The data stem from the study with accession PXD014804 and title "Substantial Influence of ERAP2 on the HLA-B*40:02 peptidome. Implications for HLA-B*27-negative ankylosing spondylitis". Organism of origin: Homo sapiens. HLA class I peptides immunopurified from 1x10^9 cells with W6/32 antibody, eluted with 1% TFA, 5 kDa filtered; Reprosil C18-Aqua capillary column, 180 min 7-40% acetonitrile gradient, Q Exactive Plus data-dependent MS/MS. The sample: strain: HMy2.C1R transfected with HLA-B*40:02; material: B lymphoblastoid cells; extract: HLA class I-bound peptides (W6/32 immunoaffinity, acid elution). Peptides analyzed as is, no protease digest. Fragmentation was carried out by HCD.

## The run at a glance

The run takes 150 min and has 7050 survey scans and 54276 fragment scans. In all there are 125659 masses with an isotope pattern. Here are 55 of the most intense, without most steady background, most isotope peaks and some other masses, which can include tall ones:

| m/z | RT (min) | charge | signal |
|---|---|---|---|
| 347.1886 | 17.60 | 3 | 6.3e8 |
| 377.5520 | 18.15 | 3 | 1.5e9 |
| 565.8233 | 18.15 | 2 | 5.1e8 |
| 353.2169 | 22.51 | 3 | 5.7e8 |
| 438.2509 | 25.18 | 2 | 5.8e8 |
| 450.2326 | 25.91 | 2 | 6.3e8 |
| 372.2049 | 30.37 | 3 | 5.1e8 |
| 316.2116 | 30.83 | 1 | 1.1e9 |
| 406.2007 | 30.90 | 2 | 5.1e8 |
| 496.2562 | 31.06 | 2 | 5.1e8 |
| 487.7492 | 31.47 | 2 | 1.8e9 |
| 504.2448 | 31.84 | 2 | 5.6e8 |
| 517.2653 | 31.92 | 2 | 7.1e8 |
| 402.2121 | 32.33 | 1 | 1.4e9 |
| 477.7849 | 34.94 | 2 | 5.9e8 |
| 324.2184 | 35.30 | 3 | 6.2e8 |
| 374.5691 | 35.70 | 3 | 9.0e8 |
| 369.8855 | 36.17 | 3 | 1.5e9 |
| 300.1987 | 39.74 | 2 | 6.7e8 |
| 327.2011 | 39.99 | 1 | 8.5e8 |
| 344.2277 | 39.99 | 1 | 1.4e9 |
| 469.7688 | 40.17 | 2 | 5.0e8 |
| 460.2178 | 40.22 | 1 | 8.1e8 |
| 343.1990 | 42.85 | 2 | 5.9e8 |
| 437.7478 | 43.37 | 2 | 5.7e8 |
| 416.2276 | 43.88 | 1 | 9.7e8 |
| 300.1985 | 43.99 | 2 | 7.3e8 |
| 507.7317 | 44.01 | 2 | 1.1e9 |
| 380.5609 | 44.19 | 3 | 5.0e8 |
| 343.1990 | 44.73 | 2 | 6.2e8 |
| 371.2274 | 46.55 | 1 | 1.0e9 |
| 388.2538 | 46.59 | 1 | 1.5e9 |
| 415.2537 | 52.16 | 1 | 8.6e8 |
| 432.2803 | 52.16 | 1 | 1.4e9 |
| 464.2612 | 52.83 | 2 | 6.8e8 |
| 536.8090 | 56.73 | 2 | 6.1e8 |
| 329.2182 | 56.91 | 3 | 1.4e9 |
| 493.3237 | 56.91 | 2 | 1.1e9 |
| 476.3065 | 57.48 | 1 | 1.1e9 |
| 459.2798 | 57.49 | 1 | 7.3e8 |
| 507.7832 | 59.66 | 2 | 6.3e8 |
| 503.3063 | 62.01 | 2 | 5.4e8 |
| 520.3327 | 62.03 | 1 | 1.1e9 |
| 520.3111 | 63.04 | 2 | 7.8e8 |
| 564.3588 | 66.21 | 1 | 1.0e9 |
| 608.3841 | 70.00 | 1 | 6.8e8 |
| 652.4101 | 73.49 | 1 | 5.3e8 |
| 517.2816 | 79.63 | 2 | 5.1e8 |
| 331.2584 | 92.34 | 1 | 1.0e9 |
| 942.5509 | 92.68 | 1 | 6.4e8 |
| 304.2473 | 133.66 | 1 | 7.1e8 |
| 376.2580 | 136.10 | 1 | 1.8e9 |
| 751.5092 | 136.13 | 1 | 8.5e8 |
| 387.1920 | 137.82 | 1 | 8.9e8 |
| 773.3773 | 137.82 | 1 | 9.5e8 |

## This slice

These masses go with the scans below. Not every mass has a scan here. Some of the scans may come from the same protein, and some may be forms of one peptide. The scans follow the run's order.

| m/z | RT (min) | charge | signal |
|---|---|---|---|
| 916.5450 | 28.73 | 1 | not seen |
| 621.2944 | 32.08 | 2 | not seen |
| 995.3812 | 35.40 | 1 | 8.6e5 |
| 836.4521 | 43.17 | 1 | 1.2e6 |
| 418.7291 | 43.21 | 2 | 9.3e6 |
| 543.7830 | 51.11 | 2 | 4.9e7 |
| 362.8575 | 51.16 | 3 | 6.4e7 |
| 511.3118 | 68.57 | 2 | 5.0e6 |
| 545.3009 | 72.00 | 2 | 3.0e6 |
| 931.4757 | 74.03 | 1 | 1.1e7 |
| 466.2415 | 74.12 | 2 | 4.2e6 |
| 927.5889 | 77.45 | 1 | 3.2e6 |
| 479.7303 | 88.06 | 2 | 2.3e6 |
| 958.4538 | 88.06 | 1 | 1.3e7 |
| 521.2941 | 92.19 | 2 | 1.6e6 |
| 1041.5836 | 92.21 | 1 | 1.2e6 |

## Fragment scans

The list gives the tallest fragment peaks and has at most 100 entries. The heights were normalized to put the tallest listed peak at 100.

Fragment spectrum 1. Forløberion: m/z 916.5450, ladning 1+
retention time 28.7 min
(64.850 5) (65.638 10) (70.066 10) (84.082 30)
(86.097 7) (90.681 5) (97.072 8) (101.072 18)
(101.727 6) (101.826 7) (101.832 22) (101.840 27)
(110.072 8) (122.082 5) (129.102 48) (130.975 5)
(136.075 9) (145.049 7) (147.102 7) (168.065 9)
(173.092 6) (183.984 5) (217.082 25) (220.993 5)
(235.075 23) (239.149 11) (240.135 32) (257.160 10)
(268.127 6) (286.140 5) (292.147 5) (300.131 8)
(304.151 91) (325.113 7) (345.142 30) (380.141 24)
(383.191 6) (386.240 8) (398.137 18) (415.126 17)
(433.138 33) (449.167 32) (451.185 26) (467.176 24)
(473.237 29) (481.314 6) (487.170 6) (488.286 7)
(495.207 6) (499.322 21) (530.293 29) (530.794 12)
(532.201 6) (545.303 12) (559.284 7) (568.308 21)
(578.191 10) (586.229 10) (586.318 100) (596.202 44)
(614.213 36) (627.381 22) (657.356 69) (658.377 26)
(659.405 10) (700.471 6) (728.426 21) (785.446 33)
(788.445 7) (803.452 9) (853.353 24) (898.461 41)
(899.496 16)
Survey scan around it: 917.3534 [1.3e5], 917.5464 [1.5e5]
Candidates, best first:
#1 KEKIQTGL 90%
Source protein: Ras GTPase-activating-like protein IQGAP1 (IQGAP1, P46940)
Fragment annotation: 84.082 (Imm-K-NH3), 86.097 (Imm-L/I), 101.072 (Imm-Q), 386.240 (b3), 481.314 (b4-H2O), 499.322 (b4), 627.381 (b5), 659.405 (y6), 728.426 (b6), 785.446 (b7), 788.445 (y7)

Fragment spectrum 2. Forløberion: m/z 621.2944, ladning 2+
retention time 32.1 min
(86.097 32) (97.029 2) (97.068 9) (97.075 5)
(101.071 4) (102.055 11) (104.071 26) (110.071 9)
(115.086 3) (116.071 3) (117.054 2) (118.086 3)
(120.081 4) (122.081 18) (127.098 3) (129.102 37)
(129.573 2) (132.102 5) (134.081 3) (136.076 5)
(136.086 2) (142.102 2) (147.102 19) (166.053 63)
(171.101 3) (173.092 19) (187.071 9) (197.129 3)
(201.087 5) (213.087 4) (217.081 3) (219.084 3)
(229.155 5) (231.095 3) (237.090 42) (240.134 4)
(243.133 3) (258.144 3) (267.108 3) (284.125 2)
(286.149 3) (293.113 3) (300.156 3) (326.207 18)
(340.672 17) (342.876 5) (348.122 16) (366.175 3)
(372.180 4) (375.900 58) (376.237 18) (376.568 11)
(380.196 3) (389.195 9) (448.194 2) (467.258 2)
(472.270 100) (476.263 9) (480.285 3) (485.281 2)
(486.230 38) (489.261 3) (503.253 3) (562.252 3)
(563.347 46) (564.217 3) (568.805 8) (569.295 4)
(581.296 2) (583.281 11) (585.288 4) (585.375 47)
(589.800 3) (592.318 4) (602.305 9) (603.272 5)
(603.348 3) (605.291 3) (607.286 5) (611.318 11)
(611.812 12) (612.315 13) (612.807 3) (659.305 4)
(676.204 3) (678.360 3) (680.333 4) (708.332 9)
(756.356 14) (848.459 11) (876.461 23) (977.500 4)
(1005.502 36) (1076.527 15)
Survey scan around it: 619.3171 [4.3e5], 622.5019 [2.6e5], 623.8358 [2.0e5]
Candidates, best first:
#1 REAEPPPVEAM(ox) 99%
Source protein: Taperin (TPRN, Q4KMQ1)
Fragment annotation: 102.055 (Imm-E), 166.053 (y1), 173.092 (y2-CH4SO), 237.090 (y2), 286.149 (b2), 300.156 (int VEA), 340.672 (b6++), 348.122 (y3-H2O), 380.196 (b7-H2O++), 389.195 (b7++), 486.230 (b4), 503.253 (b9++), 562.252 (y5), 583.281 (b5), 659.305 (y6), 680.333 (b6), 756.356 (y7), 848.459 (a8), 876.461 (b8), 977.500 (a9), 1005.502 (b9), 1076.527 (b10)

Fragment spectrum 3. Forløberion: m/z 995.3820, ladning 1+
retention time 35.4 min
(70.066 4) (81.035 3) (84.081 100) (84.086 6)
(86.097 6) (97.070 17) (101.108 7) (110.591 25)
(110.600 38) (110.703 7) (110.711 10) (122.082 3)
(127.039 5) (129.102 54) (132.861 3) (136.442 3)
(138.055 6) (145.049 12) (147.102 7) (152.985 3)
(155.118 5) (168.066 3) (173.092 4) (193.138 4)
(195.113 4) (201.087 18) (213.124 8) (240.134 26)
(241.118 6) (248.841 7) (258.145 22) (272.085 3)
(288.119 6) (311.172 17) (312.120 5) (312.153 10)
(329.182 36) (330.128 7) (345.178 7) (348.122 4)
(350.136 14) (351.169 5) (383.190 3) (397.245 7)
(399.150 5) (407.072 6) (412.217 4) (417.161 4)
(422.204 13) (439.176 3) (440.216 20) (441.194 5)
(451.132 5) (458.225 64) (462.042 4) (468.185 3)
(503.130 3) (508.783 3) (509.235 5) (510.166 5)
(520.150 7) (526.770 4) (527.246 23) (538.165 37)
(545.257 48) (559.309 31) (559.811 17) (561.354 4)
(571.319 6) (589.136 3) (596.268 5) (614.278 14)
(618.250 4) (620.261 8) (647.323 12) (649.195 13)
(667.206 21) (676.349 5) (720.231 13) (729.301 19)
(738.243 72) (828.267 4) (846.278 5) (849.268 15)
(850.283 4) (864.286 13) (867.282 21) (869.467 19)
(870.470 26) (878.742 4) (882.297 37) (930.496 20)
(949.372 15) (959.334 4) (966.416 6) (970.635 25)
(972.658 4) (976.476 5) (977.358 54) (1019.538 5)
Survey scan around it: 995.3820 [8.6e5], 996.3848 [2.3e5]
Candidates, best first:
#1 QLSESSDDD 80%
#2 something else 20%
Fragment annotation: 86.097 (Imm-L/I), 329.182 (b3), 440.216 (b4-H2O), 441.194 (b4-NH3), 451.132 (y4), 458.225 (b4), 520.150 (y5-H2O), 527.246 (b5-H2O), 538.165 (y5), 545.257 (b5), 614.278 (b6-H2O), 649.195 (y6-H2O), 667.206 (y6), 729.301 (b7-H2O)

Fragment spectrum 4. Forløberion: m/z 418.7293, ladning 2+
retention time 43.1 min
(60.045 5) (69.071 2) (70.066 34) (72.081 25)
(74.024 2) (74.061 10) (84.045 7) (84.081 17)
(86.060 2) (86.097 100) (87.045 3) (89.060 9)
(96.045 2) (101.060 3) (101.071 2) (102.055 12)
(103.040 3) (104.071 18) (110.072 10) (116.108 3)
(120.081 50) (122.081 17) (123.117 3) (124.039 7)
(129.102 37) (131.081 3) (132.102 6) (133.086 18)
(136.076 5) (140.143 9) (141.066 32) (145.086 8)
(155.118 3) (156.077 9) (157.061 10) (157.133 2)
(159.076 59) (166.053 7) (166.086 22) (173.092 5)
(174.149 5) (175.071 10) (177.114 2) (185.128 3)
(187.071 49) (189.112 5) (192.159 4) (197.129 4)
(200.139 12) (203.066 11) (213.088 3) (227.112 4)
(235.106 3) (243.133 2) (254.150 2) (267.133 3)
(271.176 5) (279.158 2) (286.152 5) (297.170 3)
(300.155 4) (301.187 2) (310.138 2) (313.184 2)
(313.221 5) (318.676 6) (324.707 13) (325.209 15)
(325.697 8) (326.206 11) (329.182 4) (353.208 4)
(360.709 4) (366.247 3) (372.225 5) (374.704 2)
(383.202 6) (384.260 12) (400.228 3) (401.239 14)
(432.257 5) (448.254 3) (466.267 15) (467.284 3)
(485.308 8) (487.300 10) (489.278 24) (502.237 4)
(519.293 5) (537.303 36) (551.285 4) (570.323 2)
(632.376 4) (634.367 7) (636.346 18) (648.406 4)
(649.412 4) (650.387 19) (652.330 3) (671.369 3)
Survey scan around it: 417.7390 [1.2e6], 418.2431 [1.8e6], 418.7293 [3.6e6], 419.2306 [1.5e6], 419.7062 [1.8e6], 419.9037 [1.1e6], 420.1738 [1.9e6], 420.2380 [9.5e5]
Candidates, best first:
#1 GEIAKATF 99%
Source protein: Clathrin interactor 1 (CLINT1, Q14677)
Fragment annotation: 74.061 (Imm-T), 84.045 (Imm-E-H2O), 84.081 (Imm-K-NH3), 86.097 (Imm-L/I), 102.055 (Imm-E), 120.081 (Imm-F), 159.076 (a2), 166.086 (y1), 187.071 (b2), 267.133 (y2), 271.176 (int AKA), 300.155 (b3), 301.187 (int KAT), 313.221 (int IAK), 325.697 (y6++), 372.225 (int AKAT), 384.260 (int IAKA), 448.254 (y4-H2O), 466.267 (y4), 519.293 (y5-H2O), 537.303 (y5), 570.323 (b6), 632.376 (y6-H2O), 650.387 (y6), 671.369 (b7)

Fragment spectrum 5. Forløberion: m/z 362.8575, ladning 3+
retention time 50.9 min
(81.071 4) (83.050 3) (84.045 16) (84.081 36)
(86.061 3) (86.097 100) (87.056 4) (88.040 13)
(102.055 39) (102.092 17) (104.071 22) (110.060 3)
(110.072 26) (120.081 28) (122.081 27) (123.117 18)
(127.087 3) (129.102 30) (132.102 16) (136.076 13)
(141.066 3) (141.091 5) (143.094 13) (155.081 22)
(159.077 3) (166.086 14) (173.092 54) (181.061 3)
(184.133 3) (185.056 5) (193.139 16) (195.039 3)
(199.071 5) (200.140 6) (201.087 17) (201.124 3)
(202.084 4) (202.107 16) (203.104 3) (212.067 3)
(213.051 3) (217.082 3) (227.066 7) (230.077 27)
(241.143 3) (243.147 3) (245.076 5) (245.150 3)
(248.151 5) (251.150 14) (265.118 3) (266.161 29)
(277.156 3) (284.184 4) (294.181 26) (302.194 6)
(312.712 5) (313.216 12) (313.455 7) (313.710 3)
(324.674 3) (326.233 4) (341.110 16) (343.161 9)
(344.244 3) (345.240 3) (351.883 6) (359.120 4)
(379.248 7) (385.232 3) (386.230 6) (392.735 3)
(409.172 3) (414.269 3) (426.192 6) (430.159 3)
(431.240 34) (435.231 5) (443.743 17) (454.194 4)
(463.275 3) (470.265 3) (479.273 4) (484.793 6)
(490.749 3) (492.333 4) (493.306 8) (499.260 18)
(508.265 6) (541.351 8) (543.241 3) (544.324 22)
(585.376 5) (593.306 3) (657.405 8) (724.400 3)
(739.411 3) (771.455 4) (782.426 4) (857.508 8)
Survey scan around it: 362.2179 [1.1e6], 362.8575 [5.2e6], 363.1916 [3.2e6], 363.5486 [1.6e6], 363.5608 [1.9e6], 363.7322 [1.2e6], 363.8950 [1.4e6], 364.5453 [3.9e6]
Candidates, best first:
#1 AEDNLIHKF 99%
Source protein: NACHT, LRR and PYD domains-containing protein 2 (NLRP2, Q9NX02)
Fragment annotation: 84.045 (Imm-E-H2O), 84.081 (Imm-K-NH3), 86.097 (Imm-L/I), 87.056 (Imm-N), 88.040 (Imm-D), 102.055 (Imm-E), 110.072 (Imm-H), 120.081 (Imm-F), 166.086 (y1), 173.092 (a2), 201.087 (b2), 277.156 (y2-NH3), 294.181 (y2), 341.110 (int EDN-H2O), 343.161 (int DNL), 359.120 (int EDN), 379.248 (int IHK), 386.230 (y6++), 430.159 (b4), 431.240 (y3), 435.231 (y7-NH3++), 443.743 (y7++), 492.333 (int LIHK), 499.260 (y8-H2O++), 508.265 (y8++), 543.241 (b5), 544.324 (y4), 657.405 (y5), 771.455 (y6)

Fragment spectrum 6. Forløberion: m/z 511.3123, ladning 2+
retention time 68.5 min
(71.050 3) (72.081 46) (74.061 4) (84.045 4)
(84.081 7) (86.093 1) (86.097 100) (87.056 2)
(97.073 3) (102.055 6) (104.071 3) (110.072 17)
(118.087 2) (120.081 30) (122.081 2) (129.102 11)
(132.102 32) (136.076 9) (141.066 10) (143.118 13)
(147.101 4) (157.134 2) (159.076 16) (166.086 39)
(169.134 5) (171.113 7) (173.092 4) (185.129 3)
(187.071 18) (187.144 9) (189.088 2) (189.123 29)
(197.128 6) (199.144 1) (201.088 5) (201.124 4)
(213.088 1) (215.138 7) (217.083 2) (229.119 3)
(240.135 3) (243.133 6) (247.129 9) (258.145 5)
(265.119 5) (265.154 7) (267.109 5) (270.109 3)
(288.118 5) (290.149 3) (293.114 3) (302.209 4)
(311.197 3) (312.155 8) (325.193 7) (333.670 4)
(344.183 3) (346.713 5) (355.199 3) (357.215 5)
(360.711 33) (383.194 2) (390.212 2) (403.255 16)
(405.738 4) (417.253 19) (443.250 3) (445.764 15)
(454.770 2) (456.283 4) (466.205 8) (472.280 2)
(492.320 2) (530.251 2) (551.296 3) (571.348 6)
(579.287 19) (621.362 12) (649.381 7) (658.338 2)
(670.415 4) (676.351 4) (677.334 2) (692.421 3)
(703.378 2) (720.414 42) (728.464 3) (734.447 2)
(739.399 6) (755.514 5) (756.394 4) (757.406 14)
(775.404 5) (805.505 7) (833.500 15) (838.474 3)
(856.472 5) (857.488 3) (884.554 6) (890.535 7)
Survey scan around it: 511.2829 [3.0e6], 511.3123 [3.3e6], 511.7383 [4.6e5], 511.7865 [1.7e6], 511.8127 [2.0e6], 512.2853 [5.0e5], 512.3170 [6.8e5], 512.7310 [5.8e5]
Candidates, best first:
#1 HERILAIGL 99%
Source protein: Ras GTPase-activating-like protein IQGAP1 (IQGAP1, P46940)
Fragment annotation: 84.045 (Imm-E-H2O), 86.097 (Imm-L/I), 102.055 (Imm-E), 110.072 (Imm-H), 132.102 (y1), 171.113 (y2-H2O), 189.123 (y2), 267.109 (b2), 302.209 (y3), 325.193 (b5++), 360.711 (b6++), 417.253 (b7++), 445.764 (b8++), 649.381 (b5), 692.421 (a6), 720.414 (b6), 755.514 (y7), 805.505 (a7), 833.500 (b7), 884.554 (y8)
Apparently also in the isolation window: GETIEKVVF (2+), giving 166.086 (y1), 187.071 (b2), 265.154 (y2), 288.118 (b3), 492.320 (y4), 621.362 (y5), 658.338 (b6), 734.447 (y6), 757.406 (b7), 856.472 (b8)

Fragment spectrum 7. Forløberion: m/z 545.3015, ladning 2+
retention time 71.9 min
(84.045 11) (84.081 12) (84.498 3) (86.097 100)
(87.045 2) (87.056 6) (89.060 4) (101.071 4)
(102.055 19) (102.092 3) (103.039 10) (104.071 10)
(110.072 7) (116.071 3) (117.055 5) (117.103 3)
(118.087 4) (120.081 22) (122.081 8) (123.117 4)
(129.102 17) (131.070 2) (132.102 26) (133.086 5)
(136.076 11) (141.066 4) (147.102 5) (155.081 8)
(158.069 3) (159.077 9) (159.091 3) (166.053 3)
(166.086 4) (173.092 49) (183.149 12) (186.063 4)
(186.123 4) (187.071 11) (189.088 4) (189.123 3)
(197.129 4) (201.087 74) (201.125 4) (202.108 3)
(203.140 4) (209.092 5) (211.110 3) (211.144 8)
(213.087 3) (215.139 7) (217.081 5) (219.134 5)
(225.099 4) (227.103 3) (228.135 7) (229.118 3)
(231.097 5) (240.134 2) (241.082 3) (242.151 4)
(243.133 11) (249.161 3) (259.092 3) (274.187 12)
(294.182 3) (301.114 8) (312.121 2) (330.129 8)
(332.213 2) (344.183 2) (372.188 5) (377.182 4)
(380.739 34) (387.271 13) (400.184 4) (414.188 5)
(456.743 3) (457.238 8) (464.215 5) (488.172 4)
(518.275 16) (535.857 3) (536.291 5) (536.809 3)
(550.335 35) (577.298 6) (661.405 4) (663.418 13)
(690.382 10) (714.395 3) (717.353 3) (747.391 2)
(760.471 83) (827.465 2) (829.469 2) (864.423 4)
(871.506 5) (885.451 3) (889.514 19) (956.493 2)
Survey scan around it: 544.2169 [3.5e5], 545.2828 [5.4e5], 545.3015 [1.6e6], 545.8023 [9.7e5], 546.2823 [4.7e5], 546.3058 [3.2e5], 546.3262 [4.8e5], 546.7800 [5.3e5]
Candidates, best first:
#1 AEEPIYIRV 99%
Source protein: NACHT, LRR and PYD domains-containing protein 2 (NLRP2, Q9NX02)
Fragment annotation: 84.045 (Imm-E-H2O), 86.097 (Imm-L/I), 102.055 (Imm-E), 118.087 (y1), 136.076 (Imm-Y), 173.092 (a2), 183.149 (int PI-CO), 201.087 (b2), 209.092 (int EP-H2O), 211.144 (int PI), 227.103 (int EP), 231.097 (int EE-CO), 241.082 (int EE-H2O), 259.092 (int EE), 274.187 (y2), 312.121 (b3-H2O), 330.129 (b3), 332.213 (y5++), 380.739 (y6++), 387.271 (y3), 536.291 (precursor-H2O++), 550.335 (y4), 663.418 (y5), 760.471 (y6), 871.506 (y7-H2O), 889.514 (y7)

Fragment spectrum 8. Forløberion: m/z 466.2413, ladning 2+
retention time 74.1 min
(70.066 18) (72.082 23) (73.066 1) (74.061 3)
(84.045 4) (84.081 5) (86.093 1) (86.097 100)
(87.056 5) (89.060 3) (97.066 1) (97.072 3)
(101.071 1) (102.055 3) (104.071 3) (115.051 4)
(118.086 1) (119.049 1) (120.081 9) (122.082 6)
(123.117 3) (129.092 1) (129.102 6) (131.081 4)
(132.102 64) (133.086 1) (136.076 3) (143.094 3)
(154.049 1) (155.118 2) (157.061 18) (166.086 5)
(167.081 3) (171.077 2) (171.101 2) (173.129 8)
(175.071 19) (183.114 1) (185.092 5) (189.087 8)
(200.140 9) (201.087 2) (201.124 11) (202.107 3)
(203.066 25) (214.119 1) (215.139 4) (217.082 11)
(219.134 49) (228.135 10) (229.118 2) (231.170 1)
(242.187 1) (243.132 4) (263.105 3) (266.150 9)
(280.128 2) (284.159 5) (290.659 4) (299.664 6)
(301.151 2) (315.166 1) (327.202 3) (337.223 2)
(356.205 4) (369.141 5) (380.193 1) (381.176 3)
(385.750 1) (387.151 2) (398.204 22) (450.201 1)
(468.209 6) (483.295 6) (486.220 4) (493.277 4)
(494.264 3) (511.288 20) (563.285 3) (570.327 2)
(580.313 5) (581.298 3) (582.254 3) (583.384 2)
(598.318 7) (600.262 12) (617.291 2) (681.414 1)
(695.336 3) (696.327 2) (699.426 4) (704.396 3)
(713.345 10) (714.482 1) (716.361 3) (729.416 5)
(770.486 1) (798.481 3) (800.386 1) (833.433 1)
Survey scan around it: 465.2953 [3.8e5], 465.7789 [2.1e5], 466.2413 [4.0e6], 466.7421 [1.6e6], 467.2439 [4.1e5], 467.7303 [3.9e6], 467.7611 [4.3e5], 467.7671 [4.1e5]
Candidates, best first:
#1 SDPSVNISL 99%
Source protein: Clathrin interactor 1 (CLINT1, Q14677)
Fragment annotation: 70.066 (Imm-P), 72.082 (Imm-V), 86.097 (Imm-L/I), 87.056 (Imm-N), 132.102 (y1), 167.081 (int PS-H2O), 175.071 (a2), 185.092 (int PS), 200.140 (int NI-CO), 201.124 (y2-H2O), 203.066 (b2), 214.119 (int VN), 219.134 (y2), 228.135 (int NI), 266.150 (int PSV-H2O), 284.159 (int PSV), 301.151 (int SVN), 315.166 (int NIS), 327.202 (int VNI), 369.141 (b4-H2O), 387.151 (b4), 398.204 (int PSVN), 468.209 (b5-H2O), 486.220 (b5), 511.288 (int PSVNI), 582.254 (b6-H2O), 598.318 (int PSVNIS), 600.262 (b6), 695.336 (b7-H2O), 696.327 (b7-NH3), 713.345 (b7), 729.416 (y7), 800.386 (b8)

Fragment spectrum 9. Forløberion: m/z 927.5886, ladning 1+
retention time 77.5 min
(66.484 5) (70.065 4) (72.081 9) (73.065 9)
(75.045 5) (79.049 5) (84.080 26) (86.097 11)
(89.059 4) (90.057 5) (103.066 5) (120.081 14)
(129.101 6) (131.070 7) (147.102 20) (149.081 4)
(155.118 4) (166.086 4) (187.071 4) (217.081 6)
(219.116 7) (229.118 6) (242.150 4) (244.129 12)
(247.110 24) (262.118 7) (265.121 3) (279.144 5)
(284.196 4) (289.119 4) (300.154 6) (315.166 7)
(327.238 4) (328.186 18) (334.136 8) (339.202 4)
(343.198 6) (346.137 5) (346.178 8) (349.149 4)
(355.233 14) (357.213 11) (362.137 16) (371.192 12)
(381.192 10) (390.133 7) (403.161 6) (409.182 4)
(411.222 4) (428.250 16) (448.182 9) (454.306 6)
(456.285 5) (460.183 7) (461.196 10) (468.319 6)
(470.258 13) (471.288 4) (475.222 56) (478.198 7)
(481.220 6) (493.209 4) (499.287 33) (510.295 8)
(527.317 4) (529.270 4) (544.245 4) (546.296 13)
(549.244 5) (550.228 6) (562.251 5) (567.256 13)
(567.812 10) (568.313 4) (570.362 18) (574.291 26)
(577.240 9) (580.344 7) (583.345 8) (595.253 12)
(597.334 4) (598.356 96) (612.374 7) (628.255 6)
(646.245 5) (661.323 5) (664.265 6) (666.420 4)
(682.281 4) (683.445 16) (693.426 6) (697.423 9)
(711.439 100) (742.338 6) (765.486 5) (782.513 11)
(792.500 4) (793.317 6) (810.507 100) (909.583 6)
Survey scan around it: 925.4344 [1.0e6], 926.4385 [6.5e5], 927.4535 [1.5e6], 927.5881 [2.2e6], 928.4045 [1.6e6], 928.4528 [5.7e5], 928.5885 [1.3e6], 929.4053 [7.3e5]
Candidates, best first:
#1 KDLAAVLVV 98%
Source protein: NACHT, LRR and PYD domains-containing protein 2 (NLRP2, Q9NX02) (or a close relative)
Fragment annotation: 72.081 (Imm-V), 84.080 (Imm-K-NH3), 86.097 (Imm-L/I), 242.150 (int AAV), 244.129 (b2), 284.196 (int AVL), 300.154 (int DLA), 355.233 (int LAAV), 357.213 (b3), 371.192 (int DLAA), 411.222 (b4-NH3), 428.250 (b4), 471.288 (a5), 499.287 (b5), 570.362 (a6), 580.344 (b6-H2O), 598.356 (b6), 683.445 (a7), 693.426 (b7-H2O), 711.439 (b7), 782.513 (a8), 792.500 (b8-H2O), 810.507 (b8), 909.583 (precursor-H2O)
Apparently also in the isolation window: GEFGGFSEV (1+), giving 187.071 (b2), 334.136 (b3), 448.182 (b5), 595.253 (b6), 682.281 (b7), 742.338 (y7)

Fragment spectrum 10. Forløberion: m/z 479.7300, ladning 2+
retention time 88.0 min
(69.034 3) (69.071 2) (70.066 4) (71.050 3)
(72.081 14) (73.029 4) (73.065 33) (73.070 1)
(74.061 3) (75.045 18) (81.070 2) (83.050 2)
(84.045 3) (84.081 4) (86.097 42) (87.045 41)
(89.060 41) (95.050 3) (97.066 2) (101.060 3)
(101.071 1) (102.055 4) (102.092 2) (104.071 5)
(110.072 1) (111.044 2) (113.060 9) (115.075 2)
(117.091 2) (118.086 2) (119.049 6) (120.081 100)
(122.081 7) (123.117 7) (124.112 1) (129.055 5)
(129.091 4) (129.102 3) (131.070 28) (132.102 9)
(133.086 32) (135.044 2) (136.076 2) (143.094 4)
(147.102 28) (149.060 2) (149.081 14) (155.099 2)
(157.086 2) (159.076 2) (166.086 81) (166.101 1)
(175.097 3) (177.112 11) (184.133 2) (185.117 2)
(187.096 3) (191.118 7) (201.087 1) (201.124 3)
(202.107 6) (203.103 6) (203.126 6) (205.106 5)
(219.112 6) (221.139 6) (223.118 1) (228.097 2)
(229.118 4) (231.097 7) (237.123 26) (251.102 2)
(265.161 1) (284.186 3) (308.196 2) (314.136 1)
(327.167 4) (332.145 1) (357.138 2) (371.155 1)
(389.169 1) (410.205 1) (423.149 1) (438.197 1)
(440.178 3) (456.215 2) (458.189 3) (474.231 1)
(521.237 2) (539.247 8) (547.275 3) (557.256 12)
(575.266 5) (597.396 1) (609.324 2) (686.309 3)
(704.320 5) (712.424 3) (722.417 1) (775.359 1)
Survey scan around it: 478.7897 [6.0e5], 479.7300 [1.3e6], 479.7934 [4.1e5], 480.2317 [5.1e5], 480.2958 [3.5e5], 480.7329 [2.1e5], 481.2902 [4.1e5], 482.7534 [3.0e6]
Candidates, best first:
#1 TETGSVFAF 99%
Source protein: Protein RCC2 (RCC2, Q9P258)
Fragment annotation: 72.081 (Imm-V), 74.061 (a1), 84.045 (Imm-E-H2O), 102.055 (Imm-E), 120.081 (Imm-F), 166.086 (y1), 203.103 (a2), 219.112 (y2-H2O), 231.097 (b2), 237.123 (y2), 314.136 (b3-H2O), 332.145 (b3), 371.155 (b4-H2O), 389.169 (b4), 458.189 (b5-H2O), 547.275 (a6), 557.256 (b6-H2O), 575.266 (b6), 704.320 (b7-H2O), 775.359 (b8-H2O)

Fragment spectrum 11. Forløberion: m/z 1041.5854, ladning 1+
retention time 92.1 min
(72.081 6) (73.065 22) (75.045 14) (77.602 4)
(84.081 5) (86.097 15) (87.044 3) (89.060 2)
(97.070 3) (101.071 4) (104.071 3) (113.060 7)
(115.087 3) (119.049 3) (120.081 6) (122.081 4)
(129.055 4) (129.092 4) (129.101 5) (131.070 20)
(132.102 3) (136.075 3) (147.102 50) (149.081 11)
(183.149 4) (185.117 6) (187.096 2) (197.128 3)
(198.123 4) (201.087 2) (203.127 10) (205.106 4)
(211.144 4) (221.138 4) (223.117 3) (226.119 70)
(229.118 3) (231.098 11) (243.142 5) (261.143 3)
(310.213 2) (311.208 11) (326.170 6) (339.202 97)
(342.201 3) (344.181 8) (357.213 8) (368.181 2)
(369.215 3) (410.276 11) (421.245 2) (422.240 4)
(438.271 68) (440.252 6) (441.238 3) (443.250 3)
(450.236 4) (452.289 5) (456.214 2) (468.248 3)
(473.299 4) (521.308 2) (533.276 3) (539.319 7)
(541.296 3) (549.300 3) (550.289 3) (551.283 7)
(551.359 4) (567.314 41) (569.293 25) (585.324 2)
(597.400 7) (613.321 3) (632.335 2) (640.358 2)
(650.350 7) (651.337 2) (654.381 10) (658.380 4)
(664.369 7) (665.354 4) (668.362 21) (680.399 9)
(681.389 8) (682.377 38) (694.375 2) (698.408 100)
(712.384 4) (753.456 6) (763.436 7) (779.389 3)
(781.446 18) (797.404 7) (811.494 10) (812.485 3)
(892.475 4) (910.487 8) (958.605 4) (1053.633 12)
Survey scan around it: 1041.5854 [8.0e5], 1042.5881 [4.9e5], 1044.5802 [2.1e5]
Candidates, best first:
#1 TEIPQIVEI 99%
Source protein: Suppressor of cytokine signaling 5 (SOCS5, O75159)
Fragment annotation: 72.081 (Imm-V), 86.097 (Imm-L/I), 101.071 (Imm-Q), 132.102 (y1), 231.098 (b2), 261.143 (y2), 339.202 (int IPQ), 342.201 (y3-H2O), 344.181 (b3), 438.271 (int PQIV), 441.238 (b4), 452.289 (int IPQI), 468.248 (int EIPQ), 473.299 (y4), 541.296 (a5), 551.283 (b5-H2O), 567.314 (int PQIVE), 569.293 (b5), 654.381 (a6), 664.369 (b6-H2O), 665.354 (b6-NH3), 680.399 (y6-H2O), 682.377 (b6), 698.408 (y6), 763.436 (b7-H2O), 781.446 (b7), 811.494 (y7), 892.475 (b8-H2O), 910.487 (b8)

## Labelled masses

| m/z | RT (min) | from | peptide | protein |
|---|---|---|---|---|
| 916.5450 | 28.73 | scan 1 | KEKIQTGL | IQGAP1 |
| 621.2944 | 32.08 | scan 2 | REAEPPPVEAM(ox) | TPRN |
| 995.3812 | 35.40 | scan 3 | QLSESSDDD (uncertain) | - |
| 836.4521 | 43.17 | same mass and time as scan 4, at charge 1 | GEIAKATF | CLINT1 |
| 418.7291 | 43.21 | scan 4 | GEIAKATF | CLINT1 |
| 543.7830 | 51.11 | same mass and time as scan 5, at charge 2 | AEDNLIHKF | NLRP2 |
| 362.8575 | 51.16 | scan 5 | AEDNLIHKF | NLRP2 |
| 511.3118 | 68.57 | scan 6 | HERILAIGL | IQGAP1 |
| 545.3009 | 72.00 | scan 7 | AEEPIYIRV | NLRP2 |
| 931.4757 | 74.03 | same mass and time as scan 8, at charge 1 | SDPSVNISL | CLINT1 |
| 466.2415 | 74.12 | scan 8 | SDPSVNISL | CLINT1 |
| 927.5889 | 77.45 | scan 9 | KDLAAVLVV | NLRP2 (or a close relative) |
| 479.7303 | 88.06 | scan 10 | TETGSVFAF | RCC2 |
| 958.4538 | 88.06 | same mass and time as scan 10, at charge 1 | TETGSVFAF | RCC2 |
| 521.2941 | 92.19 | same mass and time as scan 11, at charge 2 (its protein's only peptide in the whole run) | TEIPQIVEI | SOCS5 (rests on one peptide) |
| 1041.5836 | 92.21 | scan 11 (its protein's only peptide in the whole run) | TEIPQIVEI | SOCS5 (rests on one peptide) |

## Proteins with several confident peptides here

- Scans 1 and 6: 2 peptides of Ras GTPase-activating-like protein IQGAP1 (IQGAP1, P46940). These scans cover residues 536-544 and 1456-1463 of its 1657 residues.
- Scans 4 and 8: 2 peptides of Clathrin interactor 1 (CLINT1, Q14677). These scans cover residues 45-52 and 478-486 of its 625 residues.
- Scans 5, 7 and 9: 3 peptides of NACHT, LRR and PYD domains-containing protein 2 (NLRP2, Q9NX02). These scans cover residues 231-239, 348-356 and 858-866 of its 1062 residues. 1 of the peptides could also come from a close relative.